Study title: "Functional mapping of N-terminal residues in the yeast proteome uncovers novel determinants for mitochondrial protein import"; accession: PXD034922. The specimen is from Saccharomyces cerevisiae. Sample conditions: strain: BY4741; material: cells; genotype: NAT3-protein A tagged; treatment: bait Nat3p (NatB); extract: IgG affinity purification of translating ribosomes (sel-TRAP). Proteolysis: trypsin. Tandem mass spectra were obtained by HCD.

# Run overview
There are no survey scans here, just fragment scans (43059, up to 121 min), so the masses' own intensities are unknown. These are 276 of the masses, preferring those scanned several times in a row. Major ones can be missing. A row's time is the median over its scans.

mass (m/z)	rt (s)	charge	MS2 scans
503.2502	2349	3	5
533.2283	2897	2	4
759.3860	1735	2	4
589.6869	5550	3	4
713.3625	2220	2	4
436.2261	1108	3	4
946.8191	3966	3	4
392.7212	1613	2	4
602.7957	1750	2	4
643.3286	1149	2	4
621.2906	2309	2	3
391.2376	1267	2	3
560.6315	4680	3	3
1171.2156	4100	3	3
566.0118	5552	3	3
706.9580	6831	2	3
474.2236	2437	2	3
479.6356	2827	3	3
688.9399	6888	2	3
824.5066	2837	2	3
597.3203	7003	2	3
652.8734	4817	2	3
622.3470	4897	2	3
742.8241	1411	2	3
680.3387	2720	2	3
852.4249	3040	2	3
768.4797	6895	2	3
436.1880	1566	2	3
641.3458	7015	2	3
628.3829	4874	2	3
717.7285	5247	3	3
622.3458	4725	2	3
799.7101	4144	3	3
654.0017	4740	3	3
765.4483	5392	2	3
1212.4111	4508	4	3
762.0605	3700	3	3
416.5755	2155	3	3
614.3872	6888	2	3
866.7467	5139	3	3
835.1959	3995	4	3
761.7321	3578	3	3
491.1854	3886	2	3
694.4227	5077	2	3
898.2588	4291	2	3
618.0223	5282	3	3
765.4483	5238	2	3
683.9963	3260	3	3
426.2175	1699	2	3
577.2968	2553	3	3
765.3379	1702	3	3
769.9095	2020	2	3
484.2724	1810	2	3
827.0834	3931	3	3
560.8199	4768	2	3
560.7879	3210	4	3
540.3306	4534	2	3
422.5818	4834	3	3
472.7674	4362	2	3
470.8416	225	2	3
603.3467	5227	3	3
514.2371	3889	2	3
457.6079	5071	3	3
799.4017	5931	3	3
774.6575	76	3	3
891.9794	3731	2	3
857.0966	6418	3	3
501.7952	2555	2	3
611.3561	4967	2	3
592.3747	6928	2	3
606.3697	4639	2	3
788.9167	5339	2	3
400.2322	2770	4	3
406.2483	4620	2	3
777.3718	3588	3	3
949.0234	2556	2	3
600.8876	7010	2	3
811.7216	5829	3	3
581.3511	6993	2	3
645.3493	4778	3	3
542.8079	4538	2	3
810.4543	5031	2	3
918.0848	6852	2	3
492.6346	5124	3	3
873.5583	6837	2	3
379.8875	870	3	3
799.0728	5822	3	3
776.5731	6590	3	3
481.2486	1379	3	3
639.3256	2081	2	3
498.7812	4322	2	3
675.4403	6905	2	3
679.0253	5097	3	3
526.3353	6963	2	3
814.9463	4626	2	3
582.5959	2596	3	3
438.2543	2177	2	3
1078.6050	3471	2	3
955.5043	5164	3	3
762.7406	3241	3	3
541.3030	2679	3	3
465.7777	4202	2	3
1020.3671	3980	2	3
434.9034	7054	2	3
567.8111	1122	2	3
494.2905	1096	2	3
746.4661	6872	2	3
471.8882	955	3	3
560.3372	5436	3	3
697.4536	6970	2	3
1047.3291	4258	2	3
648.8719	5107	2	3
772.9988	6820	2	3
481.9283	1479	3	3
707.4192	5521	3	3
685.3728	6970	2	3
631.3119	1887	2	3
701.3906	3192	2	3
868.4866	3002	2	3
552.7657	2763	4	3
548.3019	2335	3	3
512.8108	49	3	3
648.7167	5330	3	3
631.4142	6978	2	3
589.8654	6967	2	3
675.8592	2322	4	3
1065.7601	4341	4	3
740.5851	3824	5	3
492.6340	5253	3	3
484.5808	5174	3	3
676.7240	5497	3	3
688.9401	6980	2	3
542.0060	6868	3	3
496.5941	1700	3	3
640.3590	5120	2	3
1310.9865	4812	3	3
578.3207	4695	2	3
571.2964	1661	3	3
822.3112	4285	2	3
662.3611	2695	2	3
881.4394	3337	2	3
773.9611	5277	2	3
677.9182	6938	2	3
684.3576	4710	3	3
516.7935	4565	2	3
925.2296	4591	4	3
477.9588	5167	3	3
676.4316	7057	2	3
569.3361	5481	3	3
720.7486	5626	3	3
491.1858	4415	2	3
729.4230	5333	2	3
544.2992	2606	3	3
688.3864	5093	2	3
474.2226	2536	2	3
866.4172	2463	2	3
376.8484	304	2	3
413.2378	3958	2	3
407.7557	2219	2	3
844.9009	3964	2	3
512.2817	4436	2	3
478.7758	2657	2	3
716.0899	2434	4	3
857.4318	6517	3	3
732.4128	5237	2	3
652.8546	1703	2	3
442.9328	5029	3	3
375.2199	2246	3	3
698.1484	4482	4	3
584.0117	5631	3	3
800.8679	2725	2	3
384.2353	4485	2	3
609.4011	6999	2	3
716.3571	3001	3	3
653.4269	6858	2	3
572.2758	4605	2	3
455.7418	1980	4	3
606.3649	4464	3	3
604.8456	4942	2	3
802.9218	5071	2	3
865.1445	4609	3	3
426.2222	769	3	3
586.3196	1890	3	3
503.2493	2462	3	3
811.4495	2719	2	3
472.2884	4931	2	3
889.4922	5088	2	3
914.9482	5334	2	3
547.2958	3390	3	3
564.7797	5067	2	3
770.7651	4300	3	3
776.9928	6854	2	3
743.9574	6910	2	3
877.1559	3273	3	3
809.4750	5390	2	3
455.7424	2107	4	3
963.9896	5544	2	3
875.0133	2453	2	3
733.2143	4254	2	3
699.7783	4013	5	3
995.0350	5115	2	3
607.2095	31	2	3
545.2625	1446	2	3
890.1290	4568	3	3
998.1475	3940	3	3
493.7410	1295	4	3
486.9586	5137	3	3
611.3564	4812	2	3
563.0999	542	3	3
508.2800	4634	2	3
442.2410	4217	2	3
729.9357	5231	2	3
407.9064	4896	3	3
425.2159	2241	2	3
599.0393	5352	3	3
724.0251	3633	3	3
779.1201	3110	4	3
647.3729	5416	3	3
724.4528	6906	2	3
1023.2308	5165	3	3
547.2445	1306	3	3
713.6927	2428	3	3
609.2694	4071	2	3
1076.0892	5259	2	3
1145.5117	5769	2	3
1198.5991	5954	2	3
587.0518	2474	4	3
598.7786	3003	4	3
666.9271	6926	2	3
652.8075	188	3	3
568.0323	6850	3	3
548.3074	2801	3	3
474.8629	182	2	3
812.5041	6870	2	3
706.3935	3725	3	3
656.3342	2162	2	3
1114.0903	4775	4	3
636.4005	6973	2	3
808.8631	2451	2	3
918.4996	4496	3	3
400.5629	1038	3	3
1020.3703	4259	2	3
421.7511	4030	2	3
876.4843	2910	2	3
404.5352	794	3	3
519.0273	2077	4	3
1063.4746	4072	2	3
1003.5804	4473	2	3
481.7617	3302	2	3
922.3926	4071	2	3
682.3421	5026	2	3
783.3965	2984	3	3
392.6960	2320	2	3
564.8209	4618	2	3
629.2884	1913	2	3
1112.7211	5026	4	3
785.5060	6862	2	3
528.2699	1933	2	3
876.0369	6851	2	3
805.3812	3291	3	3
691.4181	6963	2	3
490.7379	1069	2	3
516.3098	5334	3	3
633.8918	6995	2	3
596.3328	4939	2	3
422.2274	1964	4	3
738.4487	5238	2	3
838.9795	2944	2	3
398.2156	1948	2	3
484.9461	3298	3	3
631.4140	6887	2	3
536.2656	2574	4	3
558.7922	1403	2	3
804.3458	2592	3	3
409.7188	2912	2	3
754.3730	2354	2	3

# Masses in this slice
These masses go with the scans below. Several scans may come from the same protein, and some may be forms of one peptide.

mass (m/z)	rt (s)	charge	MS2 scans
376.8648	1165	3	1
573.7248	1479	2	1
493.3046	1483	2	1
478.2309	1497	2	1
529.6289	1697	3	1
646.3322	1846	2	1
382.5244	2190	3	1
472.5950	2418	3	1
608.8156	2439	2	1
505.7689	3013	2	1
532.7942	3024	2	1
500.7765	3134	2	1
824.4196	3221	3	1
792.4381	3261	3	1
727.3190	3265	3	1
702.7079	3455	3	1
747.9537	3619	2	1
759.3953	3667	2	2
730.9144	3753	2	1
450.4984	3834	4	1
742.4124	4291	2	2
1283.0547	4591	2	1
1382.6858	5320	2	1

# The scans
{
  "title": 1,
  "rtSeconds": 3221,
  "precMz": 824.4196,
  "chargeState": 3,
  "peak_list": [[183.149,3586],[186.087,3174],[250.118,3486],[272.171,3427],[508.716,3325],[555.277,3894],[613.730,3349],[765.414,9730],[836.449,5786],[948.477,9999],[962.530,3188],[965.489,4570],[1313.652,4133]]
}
Fragment assignments:
y5 555.277
y7 +PI 765.414
y8 +A 836.449
y9 +E 965.489
b8 948.477
internal-AN 186.087
Top hit: KLNYSVQDPIANYEAPITSGYK
Confidence in the match: 0.90
Source protein: Protein BFR2 (BFR2, Q06631)

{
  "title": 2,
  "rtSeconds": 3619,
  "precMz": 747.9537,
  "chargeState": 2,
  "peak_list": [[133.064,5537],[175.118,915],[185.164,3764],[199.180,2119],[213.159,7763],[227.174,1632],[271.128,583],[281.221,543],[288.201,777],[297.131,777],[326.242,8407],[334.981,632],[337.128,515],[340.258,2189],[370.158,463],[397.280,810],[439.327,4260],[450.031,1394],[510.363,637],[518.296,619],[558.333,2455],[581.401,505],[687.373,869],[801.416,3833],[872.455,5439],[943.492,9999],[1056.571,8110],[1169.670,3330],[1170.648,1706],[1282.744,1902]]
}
Fragment assignments:
y1 +R 175.118
y2 +L 288.201
y6 558.333
y7 +E 687.373
y8 +N 801.416
y9 +A 872.455
y10 +A 943.492
y11 +L 1056.571
y12 +I 1169.670
y13 +I 1282.744
b2 +IV 213.159
b3 +I 326.242
b4 +I 439.327
a2 185.164
internal-II-CO 199.180
internal-II 227.174
internal-IIL 340.258
Top hit: IVIILAANEGGGVLR
Confidence in the match: 0.99
Source protein: Probable alpha-1,6-mannosyltransferase MNN10 (MNN10, P50108)

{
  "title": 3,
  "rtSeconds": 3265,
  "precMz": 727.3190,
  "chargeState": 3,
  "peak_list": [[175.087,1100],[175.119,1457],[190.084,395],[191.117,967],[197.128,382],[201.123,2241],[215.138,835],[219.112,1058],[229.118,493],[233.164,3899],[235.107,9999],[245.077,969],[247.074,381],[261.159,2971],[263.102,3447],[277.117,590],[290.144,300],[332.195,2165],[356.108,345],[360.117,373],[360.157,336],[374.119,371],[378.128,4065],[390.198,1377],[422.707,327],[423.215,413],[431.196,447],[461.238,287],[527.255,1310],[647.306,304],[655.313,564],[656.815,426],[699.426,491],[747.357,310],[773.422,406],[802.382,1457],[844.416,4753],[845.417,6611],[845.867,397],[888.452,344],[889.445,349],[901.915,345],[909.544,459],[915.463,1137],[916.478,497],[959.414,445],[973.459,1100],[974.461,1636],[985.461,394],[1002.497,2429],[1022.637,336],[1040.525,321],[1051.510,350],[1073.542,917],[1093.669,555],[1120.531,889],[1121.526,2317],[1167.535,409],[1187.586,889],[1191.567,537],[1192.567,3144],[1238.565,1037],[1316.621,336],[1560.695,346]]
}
Fragment assignments:
y3 +NEK 390.198
y4 +H 527.255
y5 +Q 655.313
y6 +F 802.382
y7 +L 915.463
y8 +S 1002.497
y9 +A 1073.542
y10 +N 1187.586
y11 +E 1316.621
y13 +DE 1560.695
y15++ +IE 901.915
y16++ +D 959.414
b2 +DF 263.102
b3 +D 378.128
y8-NH3 985.461
b3-H2O 360.117
a2 235.107
internal-EDE-H2O 356.108
internal-EDE 374.119
Top hit: DFDIEDEENASLFQHNEK
Confidence in the match: 0.99
Source protein: Protein BFR2 (BFR2, Q06631)
Likely also present: FLAFEPQSEIDR, charge 2, m/z 726.36; its peaks: y1 175.119, b2 261.159, y2 290.144, b3 332.195, y6 747.357, y7 844.416, y8 973.459, y9 1120.531, y10 1191.567

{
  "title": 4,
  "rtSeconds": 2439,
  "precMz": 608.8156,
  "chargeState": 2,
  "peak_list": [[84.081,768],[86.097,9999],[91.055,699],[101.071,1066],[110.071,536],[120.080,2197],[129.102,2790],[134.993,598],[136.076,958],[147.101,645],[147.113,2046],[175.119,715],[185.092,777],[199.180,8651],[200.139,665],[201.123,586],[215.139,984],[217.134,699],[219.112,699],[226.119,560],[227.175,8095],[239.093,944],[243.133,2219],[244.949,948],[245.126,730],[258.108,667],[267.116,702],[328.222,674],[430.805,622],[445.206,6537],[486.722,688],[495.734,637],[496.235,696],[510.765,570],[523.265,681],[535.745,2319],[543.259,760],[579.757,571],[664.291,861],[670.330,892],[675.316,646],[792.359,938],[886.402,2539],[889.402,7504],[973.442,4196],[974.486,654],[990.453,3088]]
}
Fragment assignments:
y1 +K 147.113
y6 664.291
y7 +Q 792.359
y8 +P 889.402
y8++ 445.206
y9 +T 990.453
y9++ 495.734
b2 +LL 227.175
b3 +T 328.222
y1-H2O 129.102
y2-H2O 200.139
y2-NH3 201.123
y9-H2O++ 486.722
y10-H2O++ 543.259
a2 199.180
internal-LT 215.139
internal-PQ 226.119
imm K-NH3 84.081
imm L/I 86.097
imm Q 101.071
y9++ M+1 496.235
Top hit: LLTPQDMEAAK
Confidence in the match: 0.99
Source protein: Mediator of RNA polymerase II transcription subunit 15 (GAL11, P19659)

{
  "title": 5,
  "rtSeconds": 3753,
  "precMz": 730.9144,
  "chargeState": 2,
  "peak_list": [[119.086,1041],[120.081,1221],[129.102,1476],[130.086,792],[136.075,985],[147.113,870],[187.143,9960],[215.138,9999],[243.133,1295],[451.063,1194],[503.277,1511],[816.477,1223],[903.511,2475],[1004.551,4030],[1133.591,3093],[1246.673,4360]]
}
Fragment assignments:
y1 +K 147.113
y4 +NEL 503.277
y7 +SLI 816.477
y8 +S 903.511
y9 +T 1004.551
y10 +E 1133.591
y11 +L 1246.673
b2 +TL 215.138
y1-H2O 129.102
y1-NH3 130.086
a2 187.143
internal-LE 243.133
Top hit: TLLETSSLINELK
Confidence in the match: 0.99
Source protein: Large ribosomal subunit protein bL12m (MNP1, P53163)

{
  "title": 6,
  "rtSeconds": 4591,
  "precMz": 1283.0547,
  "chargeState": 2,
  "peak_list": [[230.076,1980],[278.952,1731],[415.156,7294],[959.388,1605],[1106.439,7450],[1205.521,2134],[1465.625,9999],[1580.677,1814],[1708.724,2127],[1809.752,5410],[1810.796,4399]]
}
Fragment assignments:
y8 1106.439
y9 +V 1205.521
y11 +PY 1465.625
y13 +EN 1708.724
y14 +T 1809.752
b2 +DN 230.076
b4 +NA 415.156
Top hit: DNNAIDITENPYVFDDEDFYR
Confidence in the match: 0.90
Source protein: Protein BFR2 (BFR2, Q06631)

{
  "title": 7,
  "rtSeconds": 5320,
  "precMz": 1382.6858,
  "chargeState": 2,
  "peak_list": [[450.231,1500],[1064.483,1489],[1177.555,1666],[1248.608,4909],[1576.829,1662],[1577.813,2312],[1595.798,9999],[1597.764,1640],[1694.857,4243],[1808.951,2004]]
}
Fragment assignments:
y4 450.231
y9 1064.483
y11 +AL 1248.608
y14 +SFI 1595.798
y15 +V 1694.857
Top hit: LQGEEGDLDLVSFIALDEELQSTSR
Confidence in the match: 0.90
Source protein: [NU+] prion formation protein 1 (NEW1, Q08972)

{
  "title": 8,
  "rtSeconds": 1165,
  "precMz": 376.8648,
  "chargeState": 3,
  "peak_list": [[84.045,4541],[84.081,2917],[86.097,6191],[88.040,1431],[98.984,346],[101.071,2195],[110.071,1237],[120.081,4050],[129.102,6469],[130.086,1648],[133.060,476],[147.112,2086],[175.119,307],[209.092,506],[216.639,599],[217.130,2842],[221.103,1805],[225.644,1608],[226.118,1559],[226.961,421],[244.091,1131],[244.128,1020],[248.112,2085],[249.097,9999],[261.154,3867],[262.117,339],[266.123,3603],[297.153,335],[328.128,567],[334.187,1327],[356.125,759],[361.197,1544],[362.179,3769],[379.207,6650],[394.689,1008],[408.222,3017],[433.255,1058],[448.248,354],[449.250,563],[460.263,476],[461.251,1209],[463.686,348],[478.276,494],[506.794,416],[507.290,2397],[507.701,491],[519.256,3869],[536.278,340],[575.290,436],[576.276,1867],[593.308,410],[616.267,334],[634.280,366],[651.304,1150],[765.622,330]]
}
Fragment assignments:
y1 +K 147.112
y2 +N 261.154
y3 +F 408.222
y4 +Q 536.278
y5 +D 651.304
b2 +QH 266.123
b3 +I 379.207
b4 +V 478.276
b5 +D 593.308
b5++ 297.153
y1-H2O 129.102
y1-NH3 130.086
y2-NH3 244.128
y4-NH3 519.256
y5-NH3 634.280
b2-H2O 248.112
b2-NH3 249.097
b3-H2O 361.197
b3-NH3 362.179
b4-H2O 460.263
b4-NH3 461.251
b5-H2O 575.290
b5-NH3 576.276
a1 101.071
internal-DQ 244.091
internal-FN 262.117
imm Q-NH3 84.045
imm K-NH3 84.081
imm L/I 86.097
imm D 88.040
imm H 110.071
imm F 120.081
Top hit: QHIVDQFNK
Confidence in the match: 0.99
Source protein: ATP-dependent RNA helicase DBP9 (DBP9, Q06218)

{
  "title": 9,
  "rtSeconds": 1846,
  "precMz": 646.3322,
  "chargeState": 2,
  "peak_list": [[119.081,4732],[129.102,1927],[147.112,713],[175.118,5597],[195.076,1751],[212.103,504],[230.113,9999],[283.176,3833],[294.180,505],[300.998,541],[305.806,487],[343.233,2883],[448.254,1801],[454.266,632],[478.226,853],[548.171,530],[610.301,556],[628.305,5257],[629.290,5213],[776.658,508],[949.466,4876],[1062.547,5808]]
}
Fragment assignments:
y1 +K 147.112
y3 +PV 343.233
y9 949.466
y10 +L 1062.547
b2 +TQ 230.113
y1-H2O 129.102
y4-H2O 454.266
b2-H2O 212.103
Top hit: TQLGSTMTEPVK
Confidence in the match: 0.90
Source protein: Mediator of RNA polymerase II transcription subunit 15 (GAL11, P19659)

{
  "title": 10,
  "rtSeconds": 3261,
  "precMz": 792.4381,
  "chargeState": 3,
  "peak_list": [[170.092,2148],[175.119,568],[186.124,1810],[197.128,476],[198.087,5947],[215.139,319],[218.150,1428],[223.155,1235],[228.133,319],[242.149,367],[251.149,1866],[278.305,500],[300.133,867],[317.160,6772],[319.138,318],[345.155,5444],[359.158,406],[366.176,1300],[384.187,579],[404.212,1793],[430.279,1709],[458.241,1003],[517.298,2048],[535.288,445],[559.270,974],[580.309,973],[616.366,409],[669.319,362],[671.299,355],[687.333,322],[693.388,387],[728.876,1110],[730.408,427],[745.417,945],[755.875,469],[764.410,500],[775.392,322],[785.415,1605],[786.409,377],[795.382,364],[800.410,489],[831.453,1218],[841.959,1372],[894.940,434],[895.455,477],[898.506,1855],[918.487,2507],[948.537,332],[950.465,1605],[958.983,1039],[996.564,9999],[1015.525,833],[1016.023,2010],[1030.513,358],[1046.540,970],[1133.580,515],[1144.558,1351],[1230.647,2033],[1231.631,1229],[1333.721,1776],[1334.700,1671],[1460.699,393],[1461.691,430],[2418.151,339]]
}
Fragment assignments:
y1 +R 175.119
y4 +AAL 430.279
y7 +SLD 745.417
y14++ 728.876
y15++ +I 785.415
y16++ +I 841.959
y17++ +I 898.506
y19++ +PV 996.564
b4 384.187
b6 +PV 580.309
b7 +I 693.388
b4-H2O 366.176
internal-IGA 242.149
Top hit: TN(-nh3)GKPVIIIGATNRPDSLDAALR
Confidence in the match: 0.35
Source protein: Ribosome biogenesis ATPase RIX7 (RIX7, Q07844), if the peptide is right

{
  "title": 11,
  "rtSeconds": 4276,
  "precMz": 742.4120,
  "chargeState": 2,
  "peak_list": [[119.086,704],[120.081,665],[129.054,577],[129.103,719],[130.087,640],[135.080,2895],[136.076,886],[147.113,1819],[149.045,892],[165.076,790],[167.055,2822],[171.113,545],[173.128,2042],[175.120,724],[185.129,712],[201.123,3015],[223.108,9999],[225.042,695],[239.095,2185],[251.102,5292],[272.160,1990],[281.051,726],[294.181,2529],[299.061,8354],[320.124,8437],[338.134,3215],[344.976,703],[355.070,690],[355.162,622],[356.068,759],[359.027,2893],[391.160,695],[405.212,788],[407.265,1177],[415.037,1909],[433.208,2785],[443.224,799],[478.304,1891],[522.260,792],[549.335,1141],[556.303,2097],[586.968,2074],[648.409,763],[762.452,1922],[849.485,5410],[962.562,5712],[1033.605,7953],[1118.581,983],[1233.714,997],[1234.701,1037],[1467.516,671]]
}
Fragment assignments:
y1 +K 147.113
y2 +F 294.181
y3 +I 407.265
y4 +A 478.304
y5 +A 549.335
y6 +V 648.409
y7 +N 762.452
y8 +S 849.485
y9 +L 962.562
y10 +A 1033.605
y12 +SI 1233.714
b2 +SY 251.102
b3 +S 338.134
b5 +IA 522.260
y1-H2O 129.103
y1-NH3 130.087
b3-H2O 320.124
b4-H2O 433.208
a2 223.108
internal-VA 171.113
internal-SI-CO 173.128
internal-IA 185.129
internal-SI 201.123
internal-SIA 272.160
imm F 120.081
imm Y 136.076
Top hit: SYSIALSNVAAIFK
Confidence in the match: 0.99
Source protein: Mediator of RNA polymerase II transcription subunit 15 (GAL11, P19659)

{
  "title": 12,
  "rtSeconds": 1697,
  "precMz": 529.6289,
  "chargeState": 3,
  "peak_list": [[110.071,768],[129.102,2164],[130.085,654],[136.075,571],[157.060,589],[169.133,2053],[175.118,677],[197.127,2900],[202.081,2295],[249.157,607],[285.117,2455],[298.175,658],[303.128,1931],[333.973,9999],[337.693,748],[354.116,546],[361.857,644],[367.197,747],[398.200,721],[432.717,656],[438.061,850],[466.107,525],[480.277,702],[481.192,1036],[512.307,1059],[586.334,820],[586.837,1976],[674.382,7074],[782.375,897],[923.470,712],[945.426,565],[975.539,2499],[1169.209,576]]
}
Fragment assignments:
y6 674.382
y6++ 337.693
y9 +TSI 975.539
y11++ +PV 586.334
b2 +SN 202.081
b3 +T 303.128
y1-H2O 129.102
y1-NH3 130.085
b3-H2O 285.117
b4-H2O 398.200
internal-PVT 298.175
Top hit: SNTIPVTSIPSTNKK
Confidence in the match: 0.90
Source protein: Mediator of RNA polymerase II transcription subunit 15 (GAL11, P19659)

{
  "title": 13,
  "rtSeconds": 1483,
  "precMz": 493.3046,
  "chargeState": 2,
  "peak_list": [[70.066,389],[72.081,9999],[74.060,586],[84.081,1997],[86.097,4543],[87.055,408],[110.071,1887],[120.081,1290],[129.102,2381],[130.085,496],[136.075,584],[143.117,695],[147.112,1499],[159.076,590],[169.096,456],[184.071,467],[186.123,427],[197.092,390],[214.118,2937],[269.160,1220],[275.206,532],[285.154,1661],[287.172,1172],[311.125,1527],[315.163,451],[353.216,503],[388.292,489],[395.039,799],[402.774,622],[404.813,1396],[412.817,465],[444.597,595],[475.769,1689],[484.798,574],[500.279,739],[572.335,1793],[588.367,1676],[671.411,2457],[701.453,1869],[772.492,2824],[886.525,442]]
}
Fragment assignments:
y1 +K 147.112
y2 +K 275.206
y3 +L 388.292
y5 +EA 588.367
y6 +L 701.453
y7 +A 772.492
y8 +N 886.525
b2 +VN 214.118
b3 +A 285.154
y1-H2O 129.102
y1-NH3 130.085
b2-NH3 197.092
a2 186.123
imm V 72.081
imm K-NH3 84.081
imm L/I 86.097
imm N 87.055
Top hit: VNALEALKK
Confidence in the match: 0.99
Source protein: Ribosomal RNA-processing protein 1 (RRP1, P35178)

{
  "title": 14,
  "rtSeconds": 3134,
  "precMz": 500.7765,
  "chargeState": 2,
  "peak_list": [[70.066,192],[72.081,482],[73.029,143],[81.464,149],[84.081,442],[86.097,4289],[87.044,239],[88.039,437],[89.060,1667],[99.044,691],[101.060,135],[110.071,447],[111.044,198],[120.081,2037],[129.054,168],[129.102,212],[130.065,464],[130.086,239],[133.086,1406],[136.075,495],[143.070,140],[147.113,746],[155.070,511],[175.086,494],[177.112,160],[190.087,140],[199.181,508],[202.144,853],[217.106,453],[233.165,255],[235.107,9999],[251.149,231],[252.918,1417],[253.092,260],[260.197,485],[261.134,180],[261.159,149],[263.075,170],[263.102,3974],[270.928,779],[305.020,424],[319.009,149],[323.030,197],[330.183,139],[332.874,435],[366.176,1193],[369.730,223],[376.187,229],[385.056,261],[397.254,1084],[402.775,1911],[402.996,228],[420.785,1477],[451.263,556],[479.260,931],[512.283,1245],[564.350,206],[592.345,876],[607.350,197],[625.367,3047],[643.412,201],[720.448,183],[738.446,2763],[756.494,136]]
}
Fragment assignments:
y1 +K 147.113
y2 +L 260.197
y3 +H 397.254
y4 +D 512.283
y5 +L 625.367
y6 +L 738.446
y6++ 369.730
b2 +DF 263.102
b3 +L 376.187
y1-H2O 129.102
y1-NH3 130.086
y5-H2O 607.350
a1 88.039
a2 235.107
internal-FL-CO 233.165
internal-HL 251.149
internal-DH 253.092
internal-FL 261.159
internal-LDH 366.176
internal-LLDH 479.260
imm K-NH3 84.081
imm L/I 86.097
imm H 110.071
imm F 120.081
Top hit: DFLLDHLK
Confidence in the match: 0.99
Source protein: [NU+] prion formation protein 1 (NEW1, Q08972)

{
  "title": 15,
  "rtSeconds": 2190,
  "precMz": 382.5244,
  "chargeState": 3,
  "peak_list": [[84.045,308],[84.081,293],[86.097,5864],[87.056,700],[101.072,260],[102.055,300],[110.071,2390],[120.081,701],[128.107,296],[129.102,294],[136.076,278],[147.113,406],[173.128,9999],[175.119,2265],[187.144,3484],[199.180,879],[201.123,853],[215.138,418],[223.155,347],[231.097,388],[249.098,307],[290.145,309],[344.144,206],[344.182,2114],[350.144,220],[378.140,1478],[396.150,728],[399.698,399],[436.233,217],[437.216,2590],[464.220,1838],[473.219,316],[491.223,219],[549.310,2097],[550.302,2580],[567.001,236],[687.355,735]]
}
Fragment assignments:
y1 +R 175.119
y2 +D 290.145
y3 +F 437.216
y4 +I 550.302
y5 +H 687.355
y5++ 344.182
y7++ +EE 473.219
b2 +SL 201.123
y6-H2O++ 399.698
y7-H2O++ 464.220
a2 173.128
internal-EEH-H2O 378.140
internal-EEH 396.150
imm E-H2O 84.045
imm L/I 86.097
imm E 102.055
imm H 110.071
imm F 120.081
Top hit: SLEEHIFDR
Confidence in the match: 0.99
Source protein: Probable alpha-1,6-mannosyltransferase MNN10 (MNN10, P50108)

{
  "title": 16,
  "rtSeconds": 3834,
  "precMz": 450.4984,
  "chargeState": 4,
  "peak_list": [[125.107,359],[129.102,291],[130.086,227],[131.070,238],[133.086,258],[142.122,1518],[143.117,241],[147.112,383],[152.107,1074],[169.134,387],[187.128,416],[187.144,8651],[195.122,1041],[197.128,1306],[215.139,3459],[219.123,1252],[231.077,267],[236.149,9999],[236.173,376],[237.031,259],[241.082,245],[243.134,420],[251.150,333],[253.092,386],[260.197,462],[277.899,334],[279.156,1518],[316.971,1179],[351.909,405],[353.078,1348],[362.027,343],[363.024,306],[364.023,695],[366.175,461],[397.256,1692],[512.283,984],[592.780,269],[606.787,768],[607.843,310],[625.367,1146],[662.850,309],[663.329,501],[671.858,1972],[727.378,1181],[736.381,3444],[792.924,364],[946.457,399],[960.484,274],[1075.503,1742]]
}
Compared with scan 14, this peptide measures about 798.43 Da heavier. Recurring here: scan 14's y1, y2, y3, y4 and y5.
Fragment assignments:
y1 +K 147.112
y2 +L 260.197
y3 +H 397.256
y4 +D 512.283
y5 +L 625.367
y11++ 671.858
y12++ +E 736.381
y13++ +L 792.924
b2 +LT 215.139
y1-H2O 129.102
y1-NH3 130.086
y11-H2O++ 662.850
y12-H2O++ 727.378
b2-H2O 197.128
a2 187.144
internal-LE 243.134
internal-HL 251.150
internal-DH 253.092
internal-LDH 366.175
Top hit: LTLEEGRDFLLDHLK
Confidence in the match: 0.99
Source protein: [NU+] prion formation protein 1 (NEW1, Q08972)

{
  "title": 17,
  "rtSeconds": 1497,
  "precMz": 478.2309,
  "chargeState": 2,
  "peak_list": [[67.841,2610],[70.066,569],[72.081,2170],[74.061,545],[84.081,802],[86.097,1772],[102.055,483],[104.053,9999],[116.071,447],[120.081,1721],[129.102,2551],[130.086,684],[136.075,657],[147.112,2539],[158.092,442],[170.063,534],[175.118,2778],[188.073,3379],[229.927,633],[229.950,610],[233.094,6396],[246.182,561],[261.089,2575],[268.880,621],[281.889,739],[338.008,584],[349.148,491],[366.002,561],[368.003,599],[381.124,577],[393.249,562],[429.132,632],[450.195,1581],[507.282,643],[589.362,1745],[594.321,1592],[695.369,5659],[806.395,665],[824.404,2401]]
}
Fragment assignments:
y1 +K 147.112
y2 +V 246.182
y3 +F 393.249
y4 +N 507.282
y5 +S 594.321
y6 +T 695.369
y7 +E 824.404
b2 +ME 261.089
y1-H2O 129.102
y1-NH3 130.086
y7-H2O 806.395
a2 233.094
internal-SNF 349.148
internal-TSNF 450.195
imm V 72.081
imm T 74.061
imm K-NH3 84.081
imm E 102.055
imm M 104.053
imm F 120.081
Top hit: METSNFVK
Confidence in the match: 0.99
Source protein: Ribosomal RNA-processing protein 1 (RRP1, P35178)

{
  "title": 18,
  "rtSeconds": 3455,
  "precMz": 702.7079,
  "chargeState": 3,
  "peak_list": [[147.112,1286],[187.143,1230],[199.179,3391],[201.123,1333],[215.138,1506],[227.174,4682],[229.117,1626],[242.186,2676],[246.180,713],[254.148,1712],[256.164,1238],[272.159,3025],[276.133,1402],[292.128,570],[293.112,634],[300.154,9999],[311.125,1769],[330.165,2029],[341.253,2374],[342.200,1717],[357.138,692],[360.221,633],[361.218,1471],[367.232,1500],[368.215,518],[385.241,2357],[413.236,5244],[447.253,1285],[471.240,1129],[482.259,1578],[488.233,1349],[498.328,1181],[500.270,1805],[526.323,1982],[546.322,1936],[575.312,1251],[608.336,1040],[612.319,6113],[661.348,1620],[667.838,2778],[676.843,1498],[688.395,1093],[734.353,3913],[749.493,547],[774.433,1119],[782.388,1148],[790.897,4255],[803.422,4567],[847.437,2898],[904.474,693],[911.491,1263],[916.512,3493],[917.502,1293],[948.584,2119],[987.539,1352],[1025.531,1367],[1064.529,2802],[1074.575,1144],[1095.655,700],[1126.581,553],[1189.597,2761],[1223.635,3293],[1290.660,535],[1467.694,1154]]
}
Fragment assignments:
y1 +K 147.112
y2 +V 246.180
y3 +N 360.221
y4 +S 447.253
y5 +V 546.322
y6 +D 661.348
y7 +L 774.433
y8 +H 911.491
y9 +N 1025.531
y10 +T 1126.581
y11 +P 1223.635
y11++ 612.319
y12++ +E 676.843
y13 +D 1467.694
y13++ 734.353
y14++ +L 790.897
y15++ +L 847.437
b3 +ADI 300.154
b4 +L 413.236
b5 +L 526.323
y12-H2O++ 667.838
y14-NH3++ 782.388
a3 272.159
a4 385.241
a5 498.328
internal-IL-CO 199.179
internal-DI-CO 201.123
internal-IL 227.174
internal-DI 229.117
internal-DIL 342.200
internal-LLDE 471.240
Top hit: ADILLLDEPTNHLDVSNVK
Confidence in the match: 0.99
Source protein: [NU+] prion formation protein 1 (NEW1, Q08972)
Likely also present: LTDSAIDIVDSVR, charge 2, m/z 702.37; its peaks: b2 215.138, b3 330.165, y3 361.218, b5 488.233, y5 575.312, y6 688.395, y7 803.422, y9 987.539, y10 1074.575, y11 1189.597

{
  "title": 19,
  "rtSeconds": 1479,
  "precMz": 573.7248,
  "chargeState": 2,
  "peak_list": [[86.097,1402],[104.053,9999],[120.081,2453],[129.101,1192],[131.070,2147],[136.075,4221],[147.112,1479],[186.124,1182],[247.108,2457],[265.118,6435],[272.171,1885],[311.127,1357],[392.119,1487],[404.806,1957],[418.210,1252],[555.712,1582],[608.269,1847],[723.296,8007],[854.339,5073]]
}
Fragment assignments:
y1 +K 147.112
y5 608.269
y6 +D 723.296
y7 +M 854.339
y1-H2O 129.101
a2 265.118
imm M 104.053
imm Y 136.075
Top hit: EYMDSMNEK
Confidence in the match: 0.99
Source protein: Mediator of RNA polymerase II transcription subunit 15 (GAL11, P19659)

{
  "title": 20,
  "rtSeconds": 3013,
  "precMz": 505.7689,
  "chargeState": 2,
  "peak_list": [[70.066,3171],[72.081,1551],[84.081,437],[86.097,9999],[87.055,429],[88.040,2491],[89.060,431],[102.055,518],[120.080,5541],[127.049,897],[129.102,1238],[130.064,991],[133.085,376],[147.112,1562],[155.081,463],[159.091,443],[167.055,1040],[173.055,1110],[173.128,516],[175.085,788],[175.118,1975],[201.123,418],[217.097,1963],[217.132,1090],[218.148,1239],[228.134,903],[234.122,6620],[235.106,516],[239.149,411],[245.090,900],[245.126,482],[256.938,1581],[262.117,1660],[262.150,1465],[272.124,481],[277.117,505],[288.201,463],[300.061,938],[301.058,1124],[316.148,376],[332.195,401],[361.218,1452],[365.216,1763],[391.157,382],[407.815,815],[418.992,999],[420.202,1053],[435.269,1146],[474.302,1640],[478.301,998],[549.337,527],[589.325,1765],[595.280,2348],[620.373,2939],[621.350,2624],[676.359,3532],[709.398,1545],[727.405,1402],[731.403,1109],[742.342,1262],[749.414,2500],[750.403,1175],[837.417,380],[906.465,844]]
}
Fragment assignments:
y1 +K 147.112
y2 +A 218.148
y3 +F 365.216
y4 +L 478.301
y5 +A 549.337
y6 +A 620.373
y7 +E 749.414
b2 +NF 262.117
b3 +E 391.157
y1-H2O 129.102
y2-NH3 201.123
y7-H2O 731.403
b2-NH3 245.090
a1 87.055
a2 234.122
internal-EAA 272.124
internal-FE 277.117
internal-ALF 332.195
imm K-NH3 84.081
imm L/I 86.097
imm E 102.055
imm F 120.080
Top hit: NFEAALFAK
Confidence in the match: 0.99
Source protein: Mediator of RNA polymerase II transcription subunit 15 (GAL11, P19659)
Likely also present: VRPSLSSLSDLVSR, charge 3, m/z 505.95; its peaks: y1 175.118, y2 262.150, y3 361.218, y4 474.302, y5 589.325, y6 676.359, b7 727.405

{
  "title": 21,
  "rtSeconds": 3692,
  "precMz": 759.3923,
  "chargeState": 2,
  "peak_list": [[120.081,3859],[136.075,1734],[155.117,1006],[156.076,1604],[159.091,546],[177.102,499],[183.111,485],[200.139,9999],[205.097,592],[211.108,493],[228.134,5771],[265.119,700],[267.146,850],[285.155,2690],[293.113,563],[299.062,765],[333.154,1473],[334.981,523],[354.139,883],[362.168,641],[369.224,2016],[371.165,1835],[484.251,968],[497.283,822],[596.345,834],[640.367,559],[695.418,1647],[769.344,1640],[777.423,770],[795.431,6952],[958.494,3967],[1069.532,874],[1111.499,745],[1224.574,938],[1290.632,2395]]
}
Fragment assignments:
y1 +H 156.076
y3 +QS 371.165
y4 +I 484.251
y7 +PTL 795.431
y8 +Y 958.494
y11 +GFQ 1290.632
b2 +NI 228.134
b3 +G 285.155
y3-NH3 354.139
y7-H2O 777.423
y9-NH3 1069.532
b2-NH3 211.108
b3-H2O 267.146
a2 200.139
internal-GF-CO 177.102
internal-GF 205.097
internal-GFQ 333.154
internal-YPT 362.168
internal-PTLIQS 640.367
imm F 120.081
imm Y 136.075
Top hit: NIGFQYPTLIQSH
Confidence in the match: 0.99
Source protein: ATP-dependent RNA helicase DBP9 (DBP9, Q06218)

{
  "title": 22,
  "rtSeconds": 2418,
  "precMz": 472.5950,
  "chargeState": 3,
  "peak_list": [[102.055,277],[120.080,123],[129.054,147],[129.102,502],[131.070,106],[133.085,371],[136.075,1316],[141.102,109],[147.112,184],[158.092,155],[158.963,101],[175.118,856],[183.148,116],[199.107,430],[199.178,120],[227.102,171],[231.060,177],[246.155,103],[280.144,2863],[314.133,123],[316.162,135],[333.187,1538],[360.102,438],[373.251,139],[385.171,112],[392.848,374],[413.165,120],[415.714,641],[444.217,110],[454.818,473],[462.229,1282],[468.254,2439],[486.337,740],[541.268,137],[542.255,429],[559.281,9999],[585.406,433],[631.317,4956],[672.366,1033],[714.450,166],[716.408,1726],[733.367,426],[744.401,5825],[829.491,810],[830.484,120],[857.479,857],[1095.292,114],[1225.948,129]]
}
Fragment assignments:
y1 +R 175.118
y2 +A 246.155
y3 +S 333.187
y4 +E 462.229
y5 +P 559.281
y5++ 280.144
y6 +L 672.366
b4 468.254
b5 +Y 631.317
b5++ 316.162
b6 +L 744.401
b7 +L 857.479
y1-NH3 158.092
y4-H2O 444.217
y5-H2O 541.268
y5-NH3 542.255
b2-NH3++ 120.080
a6 716.408
a7 829.491
internal-PE-CO 199.107
internal-PE 227.102
internal-PES 314.133
internal-PESA 385.171
imm E 102.055
imm Y 136.075
Top hit: RVPDYLLPESAR
Confidence in the match: 0.99
Source protein: ATP-dependent RNA helicase DBP9 (DBP9, Q06218)

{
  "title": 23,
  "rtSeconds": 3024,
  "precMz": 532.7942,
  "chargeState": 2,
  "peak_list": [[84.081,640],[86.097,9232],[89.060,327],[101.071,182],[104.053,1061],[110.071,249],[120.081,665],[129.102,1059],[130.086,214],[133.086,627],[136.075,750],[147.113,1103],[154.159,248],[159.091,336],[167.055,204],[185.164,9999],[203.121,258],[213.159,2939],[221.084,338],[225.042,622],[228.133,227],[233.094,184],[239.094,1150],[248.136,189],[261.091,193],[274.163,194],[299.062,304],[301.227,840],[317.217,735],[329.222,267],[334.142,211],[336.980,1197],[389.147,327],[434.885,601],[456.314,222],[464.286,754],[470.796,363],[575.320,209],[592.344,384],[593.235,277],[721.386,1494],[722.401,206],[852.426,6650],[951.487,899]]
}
Fragment assignments:
y1 +K 147.113
y3 +GI 317.217
y4 +F 464.286
y5 +Q 592.344
y6 +E 721.386
y7 +M 852.426
y8 +V 951.487
b2 +LV 213.159
y1-H2O 129.102
y1-NH3 130.086
y5-NH3 575.320
a2 185.164
internal-ME-CO 233.094
internal-ME 261.091
internal-MEQ 389.147
imm K-NH3 84.081
imm L/I 86.097
imm Q 101.071
imm M 104.053
imm F 120.081
Top hit: LVMEQFGIK
Confidence in the match: 0.99
Source protein: ATP-dependent RNA helicase DBP9 (DBP9, Q06218)

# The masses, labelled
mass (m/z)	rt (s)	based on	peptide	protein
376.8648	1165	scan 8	QHIVDQFNK	DBP9
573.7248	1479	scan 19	EYMDSMNEK	GAL11
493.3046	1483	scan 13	VNALEALKK	RRP1
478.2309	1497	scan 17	METSNFVK	RRP1
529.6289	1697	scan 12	SNTIPVTSIPSTNKK	GAL11
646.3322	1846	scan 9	TQLGSTMTEPVK	GAL11
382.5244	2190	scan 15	SLEEHIFDR	MNN10
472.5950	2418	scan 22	RVPDYLLPESAR	DBP9
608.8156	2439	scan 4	LLTPQDMEAAK	GAL11
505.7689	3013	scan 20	NFEAALFAK	GAL11
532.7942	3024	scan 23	LVMEQFGIK	DBP9
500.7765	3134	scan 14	DFLLDHLK	NEW1
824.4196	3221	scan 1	KLNYSVQDPIANYEAPITSGYK	BFR2
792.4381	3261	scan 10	TN(-nh3)GKPVIIIGATNRPDSLDAALR (only a guess)	RIX7, if the peptide is right
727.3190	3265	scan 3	DFDIEDEENASLFQHNEK	BFR2
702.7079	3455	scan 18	ADILLLDEPTNHLDVSNVK	NEW1
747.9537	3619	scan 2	IVIILAANEGGGVLR	MNN10
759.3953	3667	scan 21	NIGFQYPTLIQSH	DBP9
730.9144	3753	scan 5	TLLETSSLINELK	MNP1
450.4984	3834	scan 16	LTLEEGRDFLLDHLK	NEW1
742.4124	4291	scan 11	SYSIALSNVAAIFK	GAL11
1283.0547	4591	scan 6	DNNAIDITENPYVFDDEDFYR	BFR2
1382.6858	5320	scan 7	LQGEEGDLDLVSFIALDEELQSTSR	NEW1

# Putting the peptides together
- Scans 1, 3 and 6: 3 peptides of Protein BFR2 (BFR2, Q06631). These scans cover residues 20-37, 395-415 and 463-484 of its 534 residues.
- Scans 2 and 15: 2 peptides of Probable alpha-1,6-mannosyltransferase MNN10 (MNN10, P50108). These scans cover residues 122-136 and 217-225 of its 393 residues.
- Scans 4, 9, 11, 12, 19 and 20: 6 peptides of Mediator of RNA polymerase II transcription subunit 15 (GAL11, P19659). These scans cover residues 51-59, 65-73, 207-217, 322-333, 767-781 and 955-968 of its 1081 residues.
- Scans 7, 14, 16 and 18: 4 peptides of [NU+] prion formation protein 1 (NEW1, Q08972). These scans cover residues 474-488, 640-664 and 706-724 of its 1196 residues.
- Scans 8, 21, 22 and 23: 4 peptides of ATP-dependent RNA helicase DBP9 (DBP9, Q06218). These scans cover residues 34-46, 291-299, 313-321 and 543-554 of its 594 residues.
- Scans 13 and 17: 2 peptides of Ribosomal RNA-processing protein 1 (RRP1, P35178). These scans cover residues 1-8 and 19-27 of its 278 residues.